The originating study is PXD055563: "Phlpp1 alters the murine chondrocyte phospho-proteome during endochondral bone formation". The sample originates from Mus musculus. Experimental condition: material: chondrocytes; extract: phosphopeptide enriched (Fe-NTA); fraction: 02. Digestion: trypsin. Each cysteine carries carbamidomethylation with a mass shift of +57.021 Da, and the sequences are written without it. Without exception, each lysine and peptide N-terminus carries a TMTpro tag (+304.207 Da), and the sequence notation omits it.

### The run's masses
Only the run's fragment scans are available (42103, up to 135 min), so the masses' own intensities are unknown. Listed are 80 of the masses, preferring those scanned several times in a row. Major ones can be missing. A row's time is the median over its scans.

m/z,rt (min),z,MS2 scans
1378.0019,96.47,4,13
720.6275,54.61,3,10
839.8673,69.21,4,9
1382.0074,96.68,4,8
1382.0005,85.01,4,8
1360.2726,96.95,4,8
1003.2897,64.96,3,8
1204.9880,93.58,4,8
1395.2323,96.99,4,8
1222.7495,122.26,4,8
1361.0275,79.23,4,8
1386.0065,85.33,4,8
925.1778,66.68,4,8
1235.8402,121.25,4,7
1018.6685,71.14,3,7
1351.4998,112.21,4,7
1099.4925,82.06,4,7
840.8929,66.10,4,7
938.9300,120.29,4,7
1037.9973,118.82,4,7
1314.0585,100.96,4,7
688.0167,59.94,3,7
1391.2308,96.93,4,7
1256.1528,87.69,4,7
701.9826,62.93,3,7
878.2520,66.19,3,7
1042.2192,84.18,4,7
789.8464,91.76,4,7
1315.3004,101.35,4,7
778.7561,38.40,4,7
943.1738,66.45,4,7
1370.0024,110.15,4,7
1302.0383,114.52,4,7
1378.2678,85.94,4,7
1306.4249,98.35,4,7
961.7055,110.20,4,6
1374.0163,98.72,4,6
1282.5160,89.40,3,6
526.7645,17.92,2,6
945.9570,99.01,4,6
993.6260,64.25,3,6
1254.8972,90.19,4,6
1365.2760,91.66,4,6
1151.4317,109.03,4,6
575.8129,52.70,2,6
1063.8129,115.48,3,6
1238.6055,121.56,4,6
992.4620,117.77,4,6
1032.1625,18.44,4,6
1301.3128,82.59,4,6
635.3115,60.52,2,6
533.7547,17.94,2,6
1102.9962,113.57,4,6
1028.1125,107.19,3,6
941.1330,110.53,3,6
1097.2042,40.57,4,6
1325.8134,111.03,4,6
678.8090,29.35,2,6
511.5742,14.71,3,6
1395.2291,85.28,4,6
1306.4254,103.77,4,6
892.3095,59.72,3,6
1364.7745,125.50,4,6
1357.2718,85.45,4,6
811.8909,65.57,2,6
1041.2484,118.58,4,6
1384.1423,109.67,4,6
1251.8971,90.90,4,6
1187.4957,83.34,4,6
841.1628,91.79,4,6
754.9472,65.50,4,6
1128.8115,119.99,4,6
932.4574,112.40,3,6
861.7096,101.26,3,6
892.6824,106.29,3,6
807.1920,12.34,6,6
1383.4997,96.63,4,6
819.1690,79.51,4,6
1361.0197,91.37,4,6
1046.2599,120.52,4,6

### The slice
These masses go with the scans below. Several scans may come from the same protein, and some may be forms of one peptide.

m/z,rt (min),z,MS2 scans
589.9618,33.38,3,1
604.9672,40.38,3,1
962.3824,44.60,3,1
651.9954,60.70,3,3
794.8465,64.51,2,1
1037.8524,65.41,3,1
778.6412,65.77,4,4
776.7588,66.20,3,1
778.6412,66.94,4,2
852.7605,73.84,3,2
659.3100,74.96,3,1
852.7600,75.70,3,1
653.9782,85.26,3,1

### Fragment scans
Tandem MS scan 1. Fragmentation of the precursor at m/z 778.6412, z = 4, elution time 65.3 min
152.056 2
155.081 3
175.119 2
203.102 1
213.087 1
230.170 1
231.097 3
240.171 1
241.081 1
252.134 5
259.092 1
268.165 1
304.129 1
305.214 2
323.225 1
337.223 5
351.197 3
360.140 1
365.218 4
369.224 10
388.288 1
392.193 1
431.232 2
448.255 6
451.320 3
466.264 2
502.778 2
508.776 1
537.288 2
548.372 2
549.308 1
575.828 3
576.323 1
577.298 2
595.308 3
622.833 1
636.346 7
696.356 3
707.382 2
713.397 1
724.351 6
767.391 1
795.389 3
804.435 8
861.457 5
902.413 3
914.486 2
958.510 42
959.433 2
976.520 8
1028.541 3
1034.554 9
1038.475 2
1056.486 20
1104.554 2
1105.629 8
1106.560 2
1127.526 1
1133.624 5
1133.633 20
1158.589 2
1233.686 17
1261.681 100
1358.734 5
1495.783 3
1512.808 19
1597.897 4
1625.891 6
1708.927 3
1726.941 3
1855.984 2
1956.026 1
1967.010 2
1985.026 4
Fragment matches:
- b9, 1261.68
- y10-H3PO4, 958.51
- y10, 1056.49
- b12, 1512.81
- a9, 1233.69
- y3, 369.22
- b7, 1034.55
- a8, 1105.63
- y8-H3PO4, 804.44
- y6-H3PO4, 636.35
- b13, 1625.89
- b8, 1133.62
- y9-H3PO4, 861.46
- int(PPG), 252.13
- b10, 1358.73
- b4-NH3^2+, 365.22
- a13, 1597.90
- b16, 1985.03
- b14-H2O, 1708.93
- y8, 902.41
- int(TE), 231.10
- b17^2+, 1028.54
- int(PPGLTE), 595.31
- b12-NH3, 1495.78
- b14, 1726.94
- int(PG), 155.08
- int(PPGLT), 466.26
- y9, 959.43
- y12-H3PO4, 1158.59
- y9-H3PO4^2+, 431.23
- y1, 175.12
- b16-H2O, 1967.01
- b15, 1855.98
- cleaved tag, 305.21
- y7-H3PO4, 707.38
- y10-H2O, 1038.48
- int(TE-CO), 203.10
- int(TEE), 360.14
- y11, 1127.53
- int(EE), 259.09
- b9-NH3^2+, 622.83
- int(TE-H2O), 213.09
- int(EE-H2O), 241.08
- b7-H2O^2+, 508.78
- int(PGL), 268.17
Top candidate: RTPSNSSVQPPGLTEEAPGPASPT(ph)PPR
Confidence in the match: low, 50%
Other candidates: RTPSNSSVQPPGLTEEAPGPAS(ph)PTPPR [low, 45%]
The fragments leave the site open.

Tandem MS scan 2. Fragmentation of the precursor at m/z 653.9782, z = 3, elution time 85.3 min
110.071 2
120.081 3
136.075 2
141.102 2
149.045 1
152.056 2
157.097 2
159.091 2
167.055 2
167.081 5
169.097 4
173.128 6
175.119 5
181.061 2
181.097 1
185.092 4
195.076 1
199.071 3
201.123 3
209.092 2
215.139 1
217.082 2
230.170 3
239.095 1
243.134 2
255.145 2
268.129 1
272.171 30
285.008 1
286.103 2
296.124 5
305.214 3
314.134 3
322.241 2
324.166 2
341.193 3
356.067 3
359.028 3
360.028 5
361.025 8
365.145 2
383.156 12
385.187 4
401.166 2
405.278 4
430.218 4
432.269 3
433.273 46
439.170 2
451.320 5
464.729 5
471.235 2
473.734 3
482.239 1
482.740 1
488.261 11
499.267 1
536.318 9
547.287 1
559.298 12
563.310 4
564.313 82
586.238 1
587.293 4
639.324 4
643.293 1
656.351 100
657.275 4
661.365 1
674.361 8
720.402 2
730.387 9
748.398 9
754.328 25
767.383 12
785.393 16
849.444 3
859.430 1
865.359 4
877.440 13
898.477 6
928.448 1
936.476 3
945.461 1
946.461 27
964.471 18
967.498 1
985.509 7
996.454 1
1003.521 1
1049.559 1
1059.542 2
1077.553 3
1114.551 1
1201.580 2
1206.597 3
Fragment matches:
- y6-H3PO4, 656.35
- b2, 564.31
- b1, 433.27
- y2, 272.17
- b6-H2O, 946.46
- y6, 754.33
- b6, 964.47
- y7-H3PO4, 785.39
- b5, 877.44
- y5-H3PO4, 559.30
- y4-H3PO4, 488.26
- b4, 748.40
- a2, 536.32
- b4-H2O, 730.39
- y9-H3PO4, 985.51
- int(SL-CO), 173.13
- y8-H3PO4, 898.48
- int(PS-H2O), 167.08
- y1, 175.12
- int(PSE-H2O), 296.12
- int(PS), 185.09
- int(PA), 169.10
- y5, 657.28
- a1, 405.28
- y7-H2O, 865.36
- int(SL), 201.12
- y3-H3PO4, 341.19
- int(PSE), 314.13
- cleaved tag, 305.21
- b8, 1206.60
- a5, 849.44
- b7, 1077.55
- int(SE-H2O), 199.07
- Imm-F, 120.08
- a6, 936.48
- int(PSES), 401.17
- int(PA-CO), 141.10
- y2-NH3, 255.15
- int(PS-CO), 157.10
- y3, 439.17
- a4, 720.40
- int(SE), 217.08
- int(LE), 243.13
- b7-H2O, 1059.54
- y11-H3PO4, 1201.58
- b3, 661.37
- y10-H3PO4, 1114.55
- int(LE-CO), 215.14
- a7, 1049.56
- int(PSESLE), 643.29
- y4, 586.24
- b5-H2O, 859.43
- b2-NH3, 547.29
- y8, 996.45
Top candidate: QMPSESLEPAFS(ph)PR
Confidence in the match: high, 99%
Other candidates: -

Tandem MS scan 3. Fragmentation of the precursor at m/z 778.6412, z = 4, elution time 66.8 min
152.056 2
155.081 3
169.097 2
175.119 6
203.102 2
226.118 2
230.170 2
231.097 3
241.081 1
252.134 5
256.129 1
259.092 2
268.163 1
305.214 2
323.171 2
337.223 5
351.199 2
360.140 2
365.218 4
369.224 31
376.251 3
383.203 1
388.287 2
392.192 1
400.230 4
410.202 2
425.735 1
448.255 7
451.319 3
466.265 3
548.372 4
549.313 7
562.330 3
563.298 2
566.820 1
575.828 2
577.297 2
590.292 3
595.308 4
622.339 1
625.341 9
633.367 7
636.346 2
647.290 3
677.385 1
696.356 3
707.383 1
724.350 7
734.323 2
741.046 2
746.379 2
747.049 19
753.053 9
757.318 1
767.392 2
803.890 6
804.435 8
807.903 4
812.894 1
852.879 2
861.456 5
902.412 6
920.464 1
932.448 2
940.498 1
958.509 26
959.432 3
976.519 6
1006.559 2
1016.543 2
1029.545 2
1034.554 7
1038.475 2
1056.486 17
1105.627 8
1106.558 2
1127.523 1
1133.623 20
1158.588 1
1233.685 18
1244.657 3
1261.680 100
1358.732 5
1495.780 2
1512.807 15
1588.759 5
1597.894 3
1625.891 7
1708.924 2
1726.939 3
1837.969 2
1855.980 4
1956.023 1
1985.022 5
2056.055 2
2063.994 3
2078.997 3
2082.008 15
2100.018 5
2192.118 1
Fragment matches:
- b9, 1261.68
- y3, 369.22
- y10-H3PO4, 958.51
- b8, 1133.62
- a9, 1233.69
- y10, 1056.49
- b12, 1512.81
- y8-H3PO4, 804.44
- a8, 1105.63
- b13, 1625.89
- y5-H3PO4, 549.31
- b7, 1034.55
- y8, 902.41
- y1, 175.12
- int(PPG), 252.13
- b16, 1985.02
- y9-H3PO4, 861.46
- b10, 1358.73
- b4-NH3^2+, 365.22
- b15, 1855.98
- int(PPGLTE), 595.31
- a13, 1597.89
- int(PG), 155.08
- b14, 1726.94
- y5, 647.29
- int(TE), 231.10
- int(PPGLT), 466.27
- y9, 959.43
- b9-NH3, 1244.66
- b12-NH3, 1495.78
- b14-H2O, 1708.92
- y6-H3PO4, 636.35
- b17, 2056.06
- y10-H2O, 1038.48
- cleaved tag, 305.21
- int(TEE), 360.14
- int(QP), 226.12
- y6, 734.32
- a7, 1006.56
- int(QPP), 323.17
- int(EE), 259.09
- y11-H3PO4, 1029.55
- b7-H2O, 1016.54
- int(PGPAS), 410.20
- b15-H2O, 1837.97
- int(AP), 169.10
- int(TE-CO), 203.10
- y12-H3PO4, 1158.59
- y7-H3PO4, 707.38
- int(PAS), 256.13
- int(EE-H2O), 241.08
- b9-H2O^2+, 622.34
- y11, 1127.52
- b19-H2O, 2192.12
- int(PGL), 268.16
Top candidate: RTPSNSSVQPPGLTEEAPGPASPT(ph)PPR
Confidence in the match: fairly high, 95%
Other candidates: -

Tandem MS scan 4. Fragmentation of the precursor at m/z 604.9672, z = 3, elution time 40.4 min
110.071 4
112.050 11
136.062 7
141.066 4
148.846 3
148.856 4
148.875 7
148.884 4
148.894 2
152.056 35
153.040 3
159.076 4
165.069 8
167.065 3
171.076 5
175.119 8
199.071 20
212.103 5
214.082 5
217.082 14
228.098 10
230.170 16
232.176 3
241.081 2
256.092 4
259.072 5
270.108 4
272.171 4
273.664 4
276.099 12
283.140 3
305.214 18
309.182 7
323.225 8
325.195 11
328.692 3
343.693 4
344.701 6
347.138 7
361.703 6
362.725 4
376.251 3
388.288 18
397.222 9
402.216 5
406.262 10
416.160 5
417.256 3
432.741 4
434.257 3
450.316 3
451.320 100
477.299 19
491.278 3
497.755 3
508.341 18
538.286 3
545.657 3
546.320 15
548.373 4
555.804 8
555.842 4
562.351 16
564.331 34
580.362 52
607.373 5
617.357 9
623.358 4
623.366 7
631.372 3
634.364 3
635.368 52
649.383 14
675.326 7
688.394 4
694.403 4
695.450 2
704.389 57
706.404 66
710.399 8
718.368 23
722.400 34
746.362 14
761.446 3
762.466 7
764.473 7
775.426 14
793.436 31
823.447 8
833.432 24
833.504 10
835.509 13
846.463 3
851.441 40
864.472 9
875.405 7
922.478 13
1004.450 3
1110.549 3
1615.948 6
Fragment matches:
- y1, 451.32
- y4-H3PO4, 706.40
- b5-H2O, 704.39
- b4, 635.37
- y2, 580.36
- b6, 851.44
- b5, 722.40
- b3, 564.33
- y5-H3PO4, 793.44
- b6-H2O, 833.43
- int(SE-H2O), 199.07
- b2, 477.30
- cleaved tag, 305.21
- y2-H2O, 562.35
- b3-H2O, 546.32
- y3-H3PO4, 649.38
- int(SE), 217.08
- b7, 922.48
- y3-H3PO4^2+, 325.20
- b1, 406.26
- y6-H3PO4, 864.47
- y5-H3PO4^2+, 397.22
- b4-H2O, 617.36
- a6, 823.45
- a4, 607.37
- int(AS), 159.08
- int(AS-H2O), 141.07
- y6-H3PO4^2+, 432.74
- a5, 694.40
Top candidate: TASASEASGS(ph)EK
Confidence in the match: high, 99%
Other candidates: -

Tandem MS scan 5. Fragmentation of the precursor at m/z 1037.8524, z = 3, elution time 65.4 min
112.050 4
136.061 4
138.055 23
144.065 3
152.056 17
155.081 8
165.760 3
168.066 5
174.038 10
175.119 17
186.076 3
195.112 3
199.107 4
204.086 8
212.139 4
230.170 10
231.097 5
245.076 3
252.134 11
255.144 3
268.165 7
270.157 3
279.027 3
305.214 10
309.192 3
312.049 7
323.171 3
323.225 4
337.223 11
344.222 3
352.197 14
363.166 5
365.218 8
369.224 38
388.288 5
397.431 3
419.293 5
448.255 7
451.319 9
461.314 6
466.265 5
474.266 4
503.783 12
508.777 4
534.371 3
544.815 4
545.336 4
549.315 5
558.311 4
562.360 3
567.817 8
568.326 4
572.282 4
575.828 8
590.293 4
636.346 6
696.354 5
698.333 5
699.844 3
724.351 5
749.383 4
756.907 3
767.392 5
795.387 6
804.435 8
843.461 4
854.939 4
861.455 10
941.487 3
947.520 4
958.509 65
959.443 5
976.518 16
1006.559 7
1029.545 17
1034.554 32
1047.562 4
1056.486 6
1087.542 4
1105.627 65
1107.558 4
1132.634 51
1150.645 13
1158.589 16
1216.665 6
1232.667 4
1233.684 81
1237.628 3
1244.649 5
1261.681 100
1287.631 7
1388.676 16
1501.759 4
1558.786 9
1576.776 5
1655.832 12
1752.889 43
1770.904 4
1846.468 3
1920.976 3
Same neutral mass as scan 3, in a different charge state. Shared peaks include that scan's b7, b9, y1, y3 and y10.
Fragment matches:
- b9, 1261.68
- a9, 1233.68
- y10-H3PO4, 958.51
- y18-H3PO4, 1752.89
- y3, 369.22
- b7, 1034.55
- y11-H3PO4, 1029.55
- y1, 175.12
- y12-H3PO4, 1158.59
- y14-H3PO4, 1388.68
- y3-NH3, 352.20
- y17-H3PO4, 1655.83
- int(PPG), 252.13
- y9-H3PO4, 861.46
- cleaved tag, 305.21
- y16-H3PO4, 1558.79
- b4-NH3^2+, 365.22
- y8-H3PO4, 804.44
- int(PG), 155.08
- y13-H3PO4, 1287.63
- a7, 1006.56
- int(PGL), 268.17
- y10, 1056.49
- b1, 461.31
- y6-H3PO4, 636.35
- int(TE), 231.10
- int(PPGLT), 466.27
- b9-NH3, 1244.65
- y5-H3PO4, 549.32
- b5-NH3, 843.46
- b8-H2O^2+, 558.31
- y15-H3PO4, 1501.76
- b6, 947.52
- b2-NH3, 545.34
- b7-H2O^2+, 508.78
- b6^2+, 474.27
- int(TP), 199.11
- a2, 534.37
- b12^2+, 756.91
- b2, 562.36
- y2-NH3, 255.14
- int(PP), 195.11
- int(QPP), 323.17
Top candidate: RTPSNSSVQPPGLTEEAPGPASPT(ph)PPR
Confidence in the match: medium, 80%
Other candidates: RTPSNSSVQPPGLTEEAPGPAS(ph)PTPPR [very low, 20%]
The fragments leave the site open.

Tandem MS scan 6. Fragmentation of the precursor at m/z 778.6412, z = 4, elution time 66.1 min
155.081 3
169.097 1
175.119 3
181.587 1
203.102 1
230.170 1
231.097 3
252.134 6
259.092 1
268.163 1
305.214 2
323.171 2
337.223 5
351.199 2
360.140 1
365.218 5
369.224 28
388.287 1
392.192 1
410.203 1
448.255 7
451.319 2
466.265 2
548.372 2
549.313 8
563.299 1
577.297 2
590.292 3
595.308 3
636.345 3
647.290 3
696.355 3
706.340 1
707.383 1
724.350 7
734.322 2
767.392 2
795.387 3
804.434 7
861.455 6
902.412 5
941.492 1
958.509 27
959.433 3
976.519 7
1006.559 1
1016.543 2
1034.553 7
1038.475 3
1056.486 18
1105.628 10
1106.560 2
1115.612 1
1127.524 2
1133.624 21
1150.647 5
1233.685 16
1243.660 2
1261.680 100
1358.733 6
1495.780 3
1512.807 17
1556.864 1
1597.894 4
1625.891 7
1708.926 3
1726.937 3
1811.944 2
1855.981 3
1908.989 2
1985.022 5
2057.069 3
Same precursor as scan 3. Recurring here: that scan's y1, y3, y5, y6, y8, y9, y10 and y11.
Fragment matches:
- b9, 1261.68
- y3, 369.22
- y10-H3PO4, 958.51
- b8, 1133.62
- y10, 1056.49
- b12, 1512.81
- a9, 1233.69
- a8, 1105.63
- y5-H3PO4, 549.31
- b13, 1625.89
- b7, 1034.55
- y8-H3PO4, 804.43
- b10, 1358.73
- y9-H3PO4, 861.46
- int(PPG), 252.13
- b16, 1985.02
- y8, 902.41
- b4-NH3^2+, 365.22
- a13, 1597.89
- y5, 647.29
- int(PPGLTE), 595.31
- y1, 175.12
- b14, 1726.94
- int(PG), 155.08
- b12-NH3, 1495.78
- int(TE), 231.10
- y9, 959.43
- y10-H2O, 1038.48
- y6-H3PO4, 636.35
- b14-H2O, 1708.93
- b15, 1855.98
- b9-H2O, 1243.66
- y6, 734.32
- int(PPGLT), 466.27
- cleaved tag, 305.21
- b7-H2O, 1016.54
- int(QPP), 323.17
- y11, 1127.52
- y7-H3PO4, 707.38
- a7, 1006.56
- int(TEE), 360.14
- int(AP), 169.10
- b8-H2O, 1115.61
- int(TE-CO), 203.10
- int(EE), 259.09
- int(PGL), 268.16
- int(PGPAS), 410.20
Top candidate: RTPSNSSVQPPGLTEEAPGPASPT(ph)PPR
Confidence in the match: fairly high, 95%
Other candidates: -

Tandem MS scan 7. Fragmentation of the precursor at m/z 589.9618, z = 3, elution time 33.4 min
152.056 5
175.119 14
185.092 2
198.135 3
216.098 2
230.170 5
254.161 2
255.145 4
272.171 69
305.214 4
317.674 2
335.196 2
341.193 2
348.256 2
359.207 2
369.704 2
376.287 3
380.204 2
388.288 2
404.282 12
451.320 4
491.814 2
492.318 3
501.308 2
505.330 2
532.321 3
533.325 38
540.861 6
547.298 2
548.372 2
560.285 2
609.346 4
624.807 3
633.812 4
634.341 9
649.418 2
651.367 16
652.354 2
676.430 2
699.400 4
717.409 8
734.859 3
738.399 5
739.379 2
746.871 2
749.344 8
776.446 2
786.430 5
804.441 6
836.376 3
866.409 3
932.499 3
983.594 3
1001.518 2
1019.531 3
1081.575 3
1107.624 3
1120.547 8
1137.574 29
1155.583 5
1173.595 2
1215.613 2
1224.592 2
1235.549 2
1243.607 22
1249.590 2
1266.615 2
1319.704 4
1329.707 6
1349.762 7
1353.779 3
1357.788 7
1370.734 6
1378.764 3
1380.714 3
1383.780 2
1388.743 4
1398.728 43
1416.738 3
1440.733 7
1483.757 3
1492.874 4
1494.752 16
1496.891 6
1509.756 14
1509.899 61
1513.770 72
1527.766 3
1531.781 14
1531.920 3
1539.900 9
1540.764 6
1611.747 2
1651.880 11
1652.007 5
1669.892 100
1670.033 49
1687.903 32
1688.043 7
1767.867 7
Fragment matches:
- y2, 272.17
- b11-H3PO4, 1398.73
- b2, 533.33
- y11-H3PO4, 1137.57
- y6-H3PO4, 651.37
- y1, 175.12
- b1, 404.28
- y6, 749.34
- b4, 717.41
- p, 1767.87
- b10, 1329.71
- b5, 804.44
- b5-H2O, 786.43
- y7-H3PO4, 738.40
- y12-H3PO4^2+, 633.81
- b4-H2O, 699.40
- cleaved tag, 305.21
- y2-NH3, 255.15
- b6, 932.50
- y7, 836.38
- b7, 1019.53
- a1, 376.29
- b7-H2O, 1001.52
- b9, 1173.60
- y2-H2O, 254.16
- a2, 505.33
- y3-H3PO4, 341.19
- y12-H3PO4, 1266.62
- y7-H3PO4^2+, 369.70
- y11, 1235.55
- a5, 776.45
Top candidate: VEPSSQSPGRS(ph)PR
Confidence in the match: high, 99%
Other candidates: -

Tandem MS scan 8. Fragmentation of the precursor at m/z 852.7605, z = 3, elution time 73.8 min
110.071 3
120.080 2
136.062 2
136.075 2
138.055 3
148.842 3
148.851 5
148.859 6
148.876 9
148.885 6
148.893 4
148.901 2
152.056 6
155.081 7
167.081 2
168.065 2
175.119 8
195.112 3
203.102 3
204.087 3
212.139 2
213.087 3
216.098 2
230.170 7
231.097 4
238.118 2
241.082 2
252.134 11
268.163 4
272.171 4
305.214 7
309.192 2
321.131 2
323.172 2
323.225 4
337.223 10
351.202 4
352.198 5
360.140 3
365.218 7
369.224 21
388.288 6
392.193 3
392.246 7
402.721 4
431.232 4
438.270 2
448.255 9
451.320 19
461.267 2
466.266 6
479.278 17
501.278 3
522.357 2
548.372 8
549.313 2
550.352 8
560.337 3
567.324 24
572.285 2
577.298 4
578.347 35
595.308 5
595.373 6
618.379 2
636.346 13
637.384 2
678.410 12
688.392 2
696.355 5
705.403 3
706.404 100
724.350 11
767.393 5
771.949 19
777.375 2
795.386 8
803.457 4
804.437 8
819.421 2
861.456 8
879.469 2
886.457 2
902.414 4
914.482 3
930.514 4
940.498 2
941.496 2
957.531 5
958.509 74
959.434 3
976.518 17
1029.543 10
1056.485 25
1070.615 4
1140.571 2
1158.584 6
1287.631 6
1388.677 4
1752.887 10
Against scan 3, the neutral mass is about 555.28 Da lighter. The peaks in common include that scan's y1, y3, y8, y9 and y10. Shifted by that mass: that scan's b7 to 479.28 (b2 here), b8 to 578.35 (b3 here), b9 to 706.40 (b4 here), b10 to 803.46 (b5 here), b12 to 957.53 (b7 here).
Fragment matches:
- b4, 706.40
- y10-H3PO4, 958.51
- b3, 578.35
- y10, 1056.49
- y5, 567.32
- y3, 369.22
- b2, 479.28
- y6-H3PO4, 636.35
- a4, 678.41
- int(PPG), 252.13
- y11-H3PO4, 1029.54
- y18-H3PO4, 1752.89
- y1, 175.12
- y9-H3PO4, 861.46
- a3, 550.35
- y8-H3PO4, 804.44
- cleaved tag, 305.21
- int(PPGL), 365.22
- b1, 392.25
- int(PG), 155.08
- y13-H3PO4, 1287.63
- int(PPGLT), 466.27
- y12-H3PO4, 1158.58
- int(PPGLTE), 595.31
- y3-NH3, 352.20
- b7, 957.53
- int(TE), 231.10
- int(PGL), 268.16
- y8-H3PO4^2+, 402.72
- y14-H3PO4, 1388.68
- y8, 902.41
- b5, 803.46
- b8, 1070.62
- y9-H3PO4^2+, 431.23
- y2, 272.17
- int(TEE), 360.14
- b3-H2O, 560.34
- y9, 959.43
- int(PP), 195.11
- int(TE-CO), 203.10
- int(TE-H2O), 213.09
- y5-H2O, 549.31
- b2-H2O, 461.27
- b7-NH3 isotope, 941.50
- int(QPP), 323.17
- b7-NH3, 940.50
- b4-H2O, 688.39
Top candidate: SSVQPPGLTEEAPGPAS(ph)PTPPR
Confidence in the match: high, 99%
Other candidates: -

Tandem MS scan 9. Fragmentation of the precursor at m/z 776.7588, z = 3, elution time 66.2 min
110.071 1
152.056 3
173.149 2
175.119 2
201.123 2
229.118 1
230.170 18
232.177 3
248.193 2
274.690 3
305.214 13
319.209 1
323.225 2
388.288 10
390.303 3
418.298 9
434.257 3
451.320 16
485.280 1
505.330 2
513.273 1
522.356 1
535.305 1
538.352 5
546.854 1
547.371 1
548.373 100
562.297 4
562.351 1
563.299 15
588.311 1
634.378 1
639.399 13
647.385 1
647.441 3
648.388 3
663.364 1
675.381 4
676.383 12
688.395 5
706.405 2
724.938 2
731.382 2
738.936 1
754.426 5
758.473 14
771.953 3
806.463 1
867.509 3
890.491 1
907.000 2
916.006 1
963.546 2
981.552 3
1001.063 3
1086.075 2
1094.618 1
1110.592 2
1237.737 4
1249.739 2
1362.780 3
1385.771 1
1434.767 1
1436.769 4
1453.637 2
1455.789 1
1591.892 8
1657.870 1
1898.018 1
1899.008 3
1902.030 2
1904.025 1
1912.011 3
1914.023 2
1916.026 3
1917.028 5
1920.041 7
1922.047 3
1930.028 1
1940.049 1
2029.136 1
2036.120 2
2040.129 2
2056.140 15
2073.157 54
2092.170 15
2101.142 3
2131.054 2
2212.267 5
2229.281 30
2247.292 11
Fragment matches:
- y1, 451.32
- cleaved tag, 305.21
- y3, 639.40
- b1, 418.30
- b9-H3PO4, 1591.89
- y4, 754.43
- y2, 538.35
- b4-H3PO4, 688.40
- y5^2+, 434.26
- a1, 390.30
- y6, 981.55
- y8^2+, 771.95
- y5, 867.51
- y7, 1110.59
- b2, 505.33
- b6-H3PO4, 1249.74
- y6-H2O, 963.55
- y11-H3PO4^2+, 907.00
- b7^2+, 731.38
- y9-H3PO4^2+, 806.46
- b8-H3PO4^2+, 738.94
- b11-H3PO4^2+, 890.49
Top candidate: LSNS(ph)KENLDTSK
Confidence in the match: high, 99%
Other candidates: -

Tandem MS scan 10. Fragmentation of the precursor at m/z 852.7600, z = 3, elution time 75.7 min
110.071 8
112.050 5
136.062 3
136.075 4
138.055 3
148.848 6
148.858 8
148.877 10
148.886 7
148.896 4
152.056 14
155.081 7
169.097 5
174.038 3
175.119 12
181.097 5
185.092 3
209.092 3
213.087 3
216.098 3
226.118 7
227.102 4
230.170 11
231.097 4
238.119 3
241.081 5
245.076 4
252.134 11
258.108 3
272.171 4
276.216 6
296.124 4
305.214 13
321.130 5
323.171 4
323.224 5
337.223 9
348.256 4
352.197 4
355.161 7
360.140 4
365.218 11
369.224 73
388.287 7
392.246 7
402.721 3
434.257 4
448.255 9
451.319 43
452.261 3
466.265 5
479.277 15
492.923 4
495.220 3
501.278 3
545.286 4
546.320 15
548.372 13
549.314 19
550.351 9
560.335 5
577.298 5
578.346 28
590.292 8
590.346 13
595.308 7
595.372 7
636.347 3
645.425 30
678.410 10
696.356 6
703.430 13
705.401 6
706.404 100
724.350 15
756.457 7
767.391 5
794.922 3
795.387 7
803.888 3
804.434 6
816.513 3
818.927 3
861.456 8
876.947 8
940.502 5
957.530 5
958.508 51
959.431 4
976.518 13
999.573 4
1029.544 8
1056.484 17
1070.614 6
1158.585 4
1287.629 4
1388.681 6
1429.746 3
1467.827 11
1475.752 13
Same precursor as scan 8, but 2 min later. A modification may sit on another residue here, which would move the fragments between the two sites. Recurring here: scan 8's b4, b7, b8, y1, y2, y3, y9 and y10.
Fragment matches:
- b4, 706.40
- y3, 369.22
- y10-H3PO4, 958.51
- b3, 578.35
- y5-H3PO4, 549.31
- y10, 1056.48
- b2, 479.28
- cleaved tag, 305.21
- y1, 175.12
- int(PPGL), 365.22
- int(PPG), 252.13
- a4, 678.41
- a3, 550.35
- y11-H3PO4, 1029.54
- y9-H3PO4, 861.46
- y18-H3PO4^2+, 876.95
- int(PPGLTE), 595.31
- int(EAPG), 355.16
- int(PG), 155.08
- b1, 392.25
- int(QP), 226.12
- y8-H3PO4, 804.43
- y14-H3PO4, 1388.68
- b8, 1070.61
- int(PPGLT), 466.27
- int(AP), 169.10
- b7, 957.53
- b3-H2O, 560.34
- b7-NH3, 940.50
- int(QPP), 323.17
- int(TE), 231.10
- y2, 272.17
- y12-H3PO4, 1158.59
- y9, 959.43
- y13-H3PO4, 1287.63
- y3-NH3, 352.20
- int(TEE), 360.14
- y4-H3PO4, 452.26
- b11, 1429.75
- y8-H3PO4^2+, 402.72
- int(TE-H2O), 213.09
- y6-H3PO4, 636.35
- int(SP), 185.09
Top candidate: SSVQPPGLTEEAPGPASPT(ph)PPR
Confidence in the match: fairly high, 95%
Other candidates: SSVQPPGLTEEAPGPAS(ph)PTPPR [very low, 5%]
The fragments leave the site open.

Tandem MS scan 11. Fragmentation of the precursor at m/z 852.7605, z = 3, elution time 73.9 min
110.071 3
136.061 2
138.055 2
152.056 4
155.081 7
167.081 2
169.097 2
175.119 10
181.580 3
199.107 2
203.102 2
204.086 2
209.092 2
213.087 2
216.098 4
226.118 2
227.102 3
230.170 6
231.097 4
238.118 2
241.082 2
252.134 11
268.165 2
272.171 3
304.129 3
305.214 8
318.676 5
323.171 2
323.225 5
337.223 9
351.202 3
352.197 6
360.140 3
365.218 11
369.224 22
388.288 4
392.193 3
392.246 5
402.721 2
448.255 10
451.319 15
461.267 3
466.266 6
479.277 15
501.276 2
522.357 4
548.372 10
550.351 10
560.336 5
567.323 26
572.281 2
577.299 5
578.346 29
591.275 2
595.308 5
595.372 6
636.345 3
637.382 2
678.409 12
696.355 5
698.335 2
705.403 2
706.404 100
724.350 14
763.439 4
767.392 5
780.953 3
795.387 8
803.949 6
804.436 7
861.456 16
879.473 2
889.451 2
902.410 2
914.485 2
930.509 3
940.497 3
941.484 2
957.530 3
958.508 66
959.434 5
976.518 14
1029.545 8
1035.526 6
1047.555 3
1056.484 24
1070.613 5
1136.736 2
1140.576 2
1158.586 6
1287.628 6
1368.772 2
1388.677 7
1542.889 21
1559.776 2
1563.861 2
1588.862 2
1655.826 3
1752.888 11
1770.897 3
The same precursor as scan 8 and at about the same time. Recurring here: scan 8's b8, y1, y2, y3, y5, y8, y9 and y10.
Fragment matches:
- b4, 706.40
- y10-H3PO4, 958.51
- b3, 578.35
- y5, 567.32
- y10, 1056.48
- y3, 369.22
- y9-H3PO4, 861.46
- b2, 479.28
- a4, 678.41
- int(PPG), 252.13
- y18-H3PO4, 1752.89
- int(PPGL), 365.22
- a3, 550.35
- y1, 175.12
- cleaved tag, 305.21
- y11-H3PO4, 1029.55
- y8-H3PO4, 804.44
- int(PG), 155.08
- y14-H3PO4, 1388.68
- y12-H3PO4, 1158.59
- int(PPGLT), 466.27
- y3-NH3, 352.20
- y13-H3PO4, 1287.63
- y6-H3PO4^2+, 318.68
- b3-H2O, 560.34
- b1, 392.25
- b8, 1070.61
- int(PPGLTE), 595.31
- y9, 959.43
- int(TE), 231.10
- b7-NH3, 940.50
- int(TEE), 360.14
- y2, 272.17
- b2-H2O, 461.27
- b7, 957.53
- y17-H3PO4, 1655.83
- y6-H3PO4, 636.35
- int(PGL), 268.17
- y8, 902.41
- y8-H3PO4^2+, 402.72
- int(QPP), 323.17
- int(PT), 199.11
- int(TE-H2O), 213.09
- int(AP), 169.10
- int(TE-CO), 203.10
- int(QP), 226.12
Top candidate: SSVQPPGLTEEAPGPAS(ph)PTPPR
Confidence in the match: high, 99%
Other candidates: -

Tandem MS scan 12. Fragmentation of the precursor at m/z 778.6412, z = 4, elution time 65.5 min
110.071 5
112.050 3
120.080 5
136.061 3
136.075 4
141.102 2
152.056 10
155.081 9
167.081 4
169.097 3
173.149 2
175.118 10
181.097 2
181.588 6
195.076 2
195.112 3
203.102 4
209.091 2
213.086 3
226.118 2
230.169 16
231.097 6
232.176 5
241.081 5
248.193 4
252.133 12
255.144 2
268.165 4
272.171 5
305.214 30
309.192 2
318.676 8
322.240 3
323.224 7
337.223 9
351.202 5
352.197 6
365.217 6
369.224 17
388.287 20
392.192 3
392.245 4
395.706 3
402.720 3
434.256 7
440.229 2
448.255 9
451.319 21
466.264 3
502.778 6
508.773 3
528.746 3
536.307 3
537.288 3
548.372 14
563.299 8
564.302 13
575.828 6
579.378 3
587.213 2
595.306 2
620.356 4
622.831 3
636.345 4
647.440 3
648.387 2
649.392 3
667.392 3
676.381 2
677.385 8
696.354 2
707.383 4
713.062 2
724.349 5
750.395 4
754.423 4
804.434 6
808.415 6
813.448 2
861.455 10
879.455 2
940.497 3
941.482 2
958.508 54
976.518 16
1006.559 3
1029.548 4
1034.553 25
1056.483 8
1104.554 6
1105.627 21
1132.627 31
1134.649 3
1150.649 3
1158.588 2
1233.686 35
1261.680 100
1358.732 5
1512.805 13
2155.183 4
The same precursor as scan 3. A modification may sit on another residue here, which would move the fragments between the two sites. The peaks in common include scan 3's b7, b9, b10, b12, y1, y3 and y10.
Fragment matches:
- b9, 1261.68
- y10-H3PO4, 958.51
- a9, 1233.69
- cleaved tag, 305.21
- b7, 1034.55
- y3, 369.22
- b12, 1512.81
- int(PPG), 252.13
- y1, 175.12
- y9-H3PO4, 861.46
- y6-H3PO4^2+, 318.68
- y10, 1056.48
- y8-H3PO4, 804.43
- b4-NH3^2+, 365.22
- y3-NH3, 352.20
- y2, 272.17
- b10, 1358.73
- y6-H3PO4, 636.35
- y7-H3PO4, 707.38
- int(PGL), 268.17
- y11-H3PO4, 1029.55
- y10^2+, 528.75
- b7-H2O^2+, 508.77
- b9-NH3^2+, 622.83
- y8-H3PO4^2+, 402.72
- int(PPGLT), 466.26
- a7, 1006.56
- int(PPGLTE), 595.31
- int(APG), 226.12
- y12-H3PO4, 1158.59
- b13^2+, 813.45
- y2-NH3, 255.14
Top candidate: RTPSNSSVQPPGLTEEAPGPAS(ph)PTPPR
Confidence in the match: low, 60%
Other candidates: RTPSNSSVQPPGLTEEAPGPASPT(ph)PPR [very low, 35%]
The fragments leave the site open.

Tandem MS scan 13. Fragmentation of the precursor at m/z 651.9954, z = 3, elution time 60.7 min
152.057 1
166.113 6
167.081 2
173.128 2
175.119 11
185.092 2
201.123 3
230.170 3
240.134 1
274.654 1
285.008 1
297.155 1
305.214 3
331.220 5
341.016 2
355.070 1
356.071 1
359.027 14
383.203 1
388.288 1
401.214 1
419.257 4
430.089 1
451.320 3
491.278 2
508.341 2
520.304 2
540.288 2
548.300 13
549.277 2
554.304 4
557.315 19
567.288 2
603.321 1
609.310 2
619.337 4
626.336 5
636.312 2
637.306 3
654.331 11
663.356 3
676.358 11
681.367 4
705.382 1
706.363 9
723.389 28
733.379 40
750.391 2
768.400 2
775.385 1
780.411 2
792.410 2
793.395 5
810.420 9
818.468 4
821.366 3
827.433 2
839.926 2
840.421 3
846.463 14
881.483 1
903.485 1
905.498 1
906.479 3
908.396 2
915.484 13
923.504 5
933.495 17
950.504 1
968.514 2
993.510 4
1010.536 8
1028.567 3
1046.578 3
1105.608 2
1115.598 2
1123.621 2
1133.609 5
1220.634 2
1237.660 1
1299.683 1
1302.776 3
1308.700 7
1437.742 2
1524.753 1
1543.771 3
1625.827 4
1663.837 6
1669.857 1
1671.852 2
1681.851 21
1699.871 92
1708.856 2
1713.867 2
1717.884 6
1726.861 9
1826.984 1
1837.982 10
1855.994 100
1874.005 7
Fragment matches:
- b5, 733.38
- y6-H3PO4, 723.39
- y4, 557.32
- b7, 933.50
- b6, 846.46
- b7-H2O, 915.48
- b2, 548.30
- y1, 175.12
- b4, 676.36
- y7-H3PO4, 810.42
- y9-H3PO4, 1010.54
- y13-H3PO4, 1308.70
- y2^2+, 166.11
- b9, 1133.61
- y2, 331.22
- y5-H3PO4, 626.34
- y8-H3PO4, 923.50
- b3, 619.34
- a6, 818.47
- b1, 419.26
- b8-H2O, 1028.57
- b8, 1046.58
- y6, 821.37
- cleaved tag, 305.21
- int(LS), 201.12
- b9-H2O, 1115.60
- y4-NH3, 540.29
- y14-H3PO4, 1437.74
- a2, 520.30
- y10-H3PO4, 1123.62
- int(SP-H2O), 167.08
- int(SP), 185.09
- int(LS-CO), 173.13
- y7, 908.40
- y12-H3PO4, 1237.66
- a7, 905.50
- b11-H3PO4, 1299.68
- a5, 705.38
- int(PER), 383.20
Top candidate: NEAGGLSLSPS(ph)PERR
Confidence in the match: high, 99%
Other candidates: -

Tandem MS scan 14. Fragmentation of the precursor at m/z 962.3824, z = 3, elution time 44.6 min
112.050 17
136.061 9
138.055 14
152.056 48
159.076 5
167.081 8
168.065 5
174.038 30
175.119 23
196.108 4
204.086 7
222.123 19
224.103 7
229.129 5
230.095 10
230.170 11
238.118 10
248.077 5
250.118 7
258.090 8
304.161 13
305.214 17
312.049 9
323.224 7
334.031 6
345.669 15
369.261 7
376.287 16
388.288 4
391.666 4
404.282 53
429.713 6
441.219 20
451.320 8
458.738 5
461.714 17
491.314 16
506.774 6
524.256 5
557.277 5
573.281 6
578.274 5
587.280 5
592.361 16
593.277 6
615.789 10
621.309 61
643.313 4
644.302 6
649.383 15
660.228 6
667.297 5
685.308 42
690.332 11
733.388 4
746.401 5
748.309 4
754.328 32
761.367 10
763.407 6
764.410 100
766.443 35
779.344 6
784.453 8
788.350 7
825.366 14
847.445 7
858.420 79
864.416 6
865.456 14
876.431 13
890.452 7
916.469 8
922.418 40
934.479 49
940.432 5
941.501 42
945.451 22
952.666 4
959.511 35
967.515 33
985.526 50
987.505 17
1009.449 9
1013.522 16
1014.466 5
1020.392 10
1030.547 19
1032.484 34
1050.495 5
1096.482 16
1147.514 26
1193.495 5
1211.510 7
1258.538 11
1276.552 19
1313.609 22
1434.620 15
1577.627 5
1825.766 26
Fragment matches:
- b5, 764.41
- y5-CH4SO, 621.31
- b1, 404.28
- b7-H3PO4, 934.48
- y5, 685.31
- y8-H3PO4, 922.42
- y6-H3PO4, 754.33
- y1, 175.12
- y3, 441.22
- cleaved tag, 305.21
- y8-H3PO4^2+, 461.71
- b2, 491.31
- b3, 592.36
- a1, 376.29
- y10-H3PO4, 1096.48
- b4, 649.38
- y7-H3PO4, 825.37
- b6, 865.46
- y2, 304.16
- y8, 1020.39
- y9-H3PO4, 1009.45
- y11-H3PO4, 1211.51
- b6-H2O, 847.45
- int(PCGTED), 660.23
- b5-H2O, 746.40
- y5-H2O, 667.30
- y4-CH4SO, 524.26
Top candidate: VSTGDTS(ph)PCGTEDSSPAS(ph)PM(ox)HER
Confidence in the match: fairly high, 95%
Other candidates: -

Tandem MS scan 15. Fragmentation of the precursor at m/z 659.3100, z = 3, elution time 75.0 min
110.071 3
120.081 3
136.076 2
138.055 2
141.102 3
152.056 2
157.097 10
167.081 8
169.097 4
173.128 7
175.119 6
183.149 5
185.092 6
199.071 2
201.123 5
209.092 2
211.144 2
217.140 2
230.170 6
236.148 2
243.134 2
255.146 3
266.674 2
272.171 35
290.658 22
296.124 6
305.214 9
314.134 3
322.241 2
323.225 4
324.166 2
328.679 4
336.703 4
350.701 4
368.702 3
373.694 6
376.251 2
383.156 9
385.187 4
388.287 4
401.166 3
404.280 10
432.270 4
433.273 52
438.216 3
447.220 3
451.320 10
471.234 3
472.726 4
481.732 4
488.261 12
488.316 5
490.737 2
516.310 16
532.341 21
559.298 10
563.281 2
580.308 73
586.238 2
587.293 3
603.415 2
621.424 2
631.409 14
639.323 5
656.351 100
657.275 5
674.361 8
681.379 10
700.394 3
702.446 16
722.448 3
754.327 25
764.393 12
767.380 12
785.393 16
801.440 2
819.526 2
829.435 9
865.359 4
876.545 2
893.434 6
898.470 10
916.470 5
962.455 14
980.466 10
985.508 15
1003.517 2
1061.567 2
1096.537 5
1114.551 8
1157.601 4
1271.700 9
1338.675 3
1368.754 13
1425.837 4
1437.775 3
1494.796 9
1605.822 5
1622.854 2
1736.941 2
Relative to scan 2, the neutral mass is about 16.00 Da heavier. Recurring here: scan 2's b1, y1, y2, y4, y5 and y6. Shifted by that mass: scan 2's b2 to 580.31, b4 to 764.39, b5 to 893.43, b6 to 980.47.
Fragment matches:
- y6-H3PO4, 656.35
- b2, 580.31
- b1, 433.27
- y2, 272.17
- y6, 754.33
- y7-H3PO4, 785.39
- b2-CH4SO, 516.31
- y9-H3PO4, 985.51
- b6-H2O, 962.46
- y4-H3PO4, 488.26
- b4, 764.39
- y5-H3PO4, 559.30
- y8-H3PO4, 898.47
- b6, 980.47
- int(PS-CO), 157.10
- cleaved tag, 305.21
- b5-CH4SO, 829.44
- y10-H3PO4, 1114.55
- int(PS-H2O), 167.08
- int(SL-CO), 173.13
- int(PS), 185.09
- b5, 893.43
- int(PSE-H2O), 296.12
- y1, 175.12
- int(SL), 201.12
- y5, 657.28
- b6-CH4SO, 916.47
- y6-H3PO4^2+, 328.68
- y7-H2O, 865.36
- int(PA), 169.10
- Imm-F, 120.08
- int(PA-CO), 141.10
- int(PSES), 401.17
- int(PSE), 314.13
- y2-NH3, 255.15
- b4-CH4SO, 700.39
- int(LE), 243.13
- b2-NH3, 563.28
- y4, 586.24
Top candidate: QM(ox)PSESLEPAFS(ph)PR
Confidence in the match: high, 99%
Other candidates: -

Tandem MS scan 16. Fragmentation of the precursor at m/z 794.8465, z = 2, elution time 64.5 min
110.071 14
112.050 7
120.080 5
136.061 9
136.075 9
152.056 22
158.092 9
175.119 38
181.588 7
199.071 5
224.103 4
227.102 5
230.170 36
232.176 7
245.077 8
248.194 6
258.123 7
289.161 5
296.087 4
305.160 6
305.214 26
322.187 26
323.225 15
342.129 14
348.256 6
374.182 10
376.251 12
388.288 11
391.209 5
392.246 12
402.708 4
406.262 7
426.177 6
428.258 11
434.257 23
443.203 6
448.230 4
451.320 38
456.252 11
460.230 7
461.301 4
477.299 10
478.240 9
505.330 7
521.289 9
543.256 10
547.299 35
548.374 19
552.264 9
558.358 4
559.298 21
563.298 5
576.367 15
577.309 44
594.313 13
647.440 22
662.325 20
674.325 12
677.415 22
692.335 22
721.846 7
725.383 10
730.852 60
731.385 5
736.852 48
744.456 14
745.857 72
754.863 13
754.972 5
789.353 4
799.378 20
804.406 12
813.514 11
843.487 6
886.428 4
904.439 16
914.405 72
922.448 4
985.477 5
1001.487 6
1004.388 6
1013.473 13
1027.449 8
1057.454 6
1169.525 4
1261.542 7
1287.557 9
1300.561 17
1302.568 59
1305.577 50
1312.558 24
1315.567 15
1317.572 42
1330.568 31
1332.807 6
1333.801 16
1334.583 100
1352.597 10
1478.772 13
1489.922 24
Fragment matches:
- b5, 914.41
- p-H3PO4^2+, 745.86
- y5-H3PO4, 577.31
- y1, 175.12
- cleaved tag, 305.21
- y2, 322.19
- b1, 434.26
- y6-H3PO4, 692.34
- b4, 799.38
- b6, 1013.47
- y1-NH3, 158.09
- Imm-Y, 136.08
- y4-H3PO4, 478.24
- b2, 521.29
- a1, 406.26
- y9-H3PO4, 1057.45
- y2-NH3, 305.16
- y3-H3PO4, 391.21
- y5-H3PO4^2+, 289.16
- Imm-F, 120.08
- a6, 985.48
- b8-H3PO4, 1169.53
Top candidate: ESYDDVSS(ph)FR
Confidence in the match: fairly high, 90%
Other candidates: ESYDDVS(ph)SFR [very low, 5%]
The fragments leave the site open.

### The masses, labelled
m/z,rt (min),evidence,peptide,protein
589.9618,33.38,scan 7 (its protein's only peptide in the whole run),VEPSSQSPGRS(ph)PR,Erc1 (rests on one peptide)
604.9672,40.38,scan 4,TASASEASGS(ph)EK,Scarf2
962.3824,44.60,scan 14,VSTGDTS(ph)PCGTEDSSPAS(ph)PM(ox)HER,Uncharacterized protein KIAA0930 homolog (Q3UE31)
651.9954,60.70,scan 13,NEAGGLSLSPS(ph)PERR,Scarf2
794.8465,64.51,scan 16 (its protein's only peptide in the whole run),ESYDDVSS(ph)FR (site uncertain),Ebna1bp2 (rests on one peptide)
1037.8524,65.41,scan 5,RTPSNSSVQPPGLTEEAPGPASPT(ph)PPR (site uncertain),Scarf2
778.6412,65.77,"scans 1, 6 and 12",RTPSNSSVQPPGLTEEAPGPASPT(ph)PPR,Scarf2
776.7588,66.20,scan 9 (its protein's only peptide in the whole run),LSNS(ph)KENLDTSK,Usp32 (rests on one peptide)
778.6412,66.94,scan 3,RTPSNSSVQPPGLTEEAPGPASPT(ph)PPR,Scarf2
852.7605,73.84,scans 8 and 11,SSVQPPGLTEEAPGPAS(ph)PTPPR,Scarf2
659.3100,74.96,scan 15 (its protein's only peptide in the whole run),QM(ox)PSESLEPAFS(ph)PR,Abraxas2 (rests on one peptide)
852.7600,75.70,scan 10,SSVQPPGLTEEAPGPASPT(ph)PPR (site uncertain),Scarf2
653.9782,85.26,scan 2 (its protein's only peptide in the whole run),QMPSESLEPAFS(ph)PR,Abraxas2 (rests on one peptide)

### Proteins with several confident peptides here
- Scans 1, 3, 4, 5, 6, 8, 10, 11, 12 and 13: 4 peptides of Scavenger receptor class F member 2 (Scarf2, P59222). These scans cover residues 630-644, 689-715 and 780-791 of its 833 residues.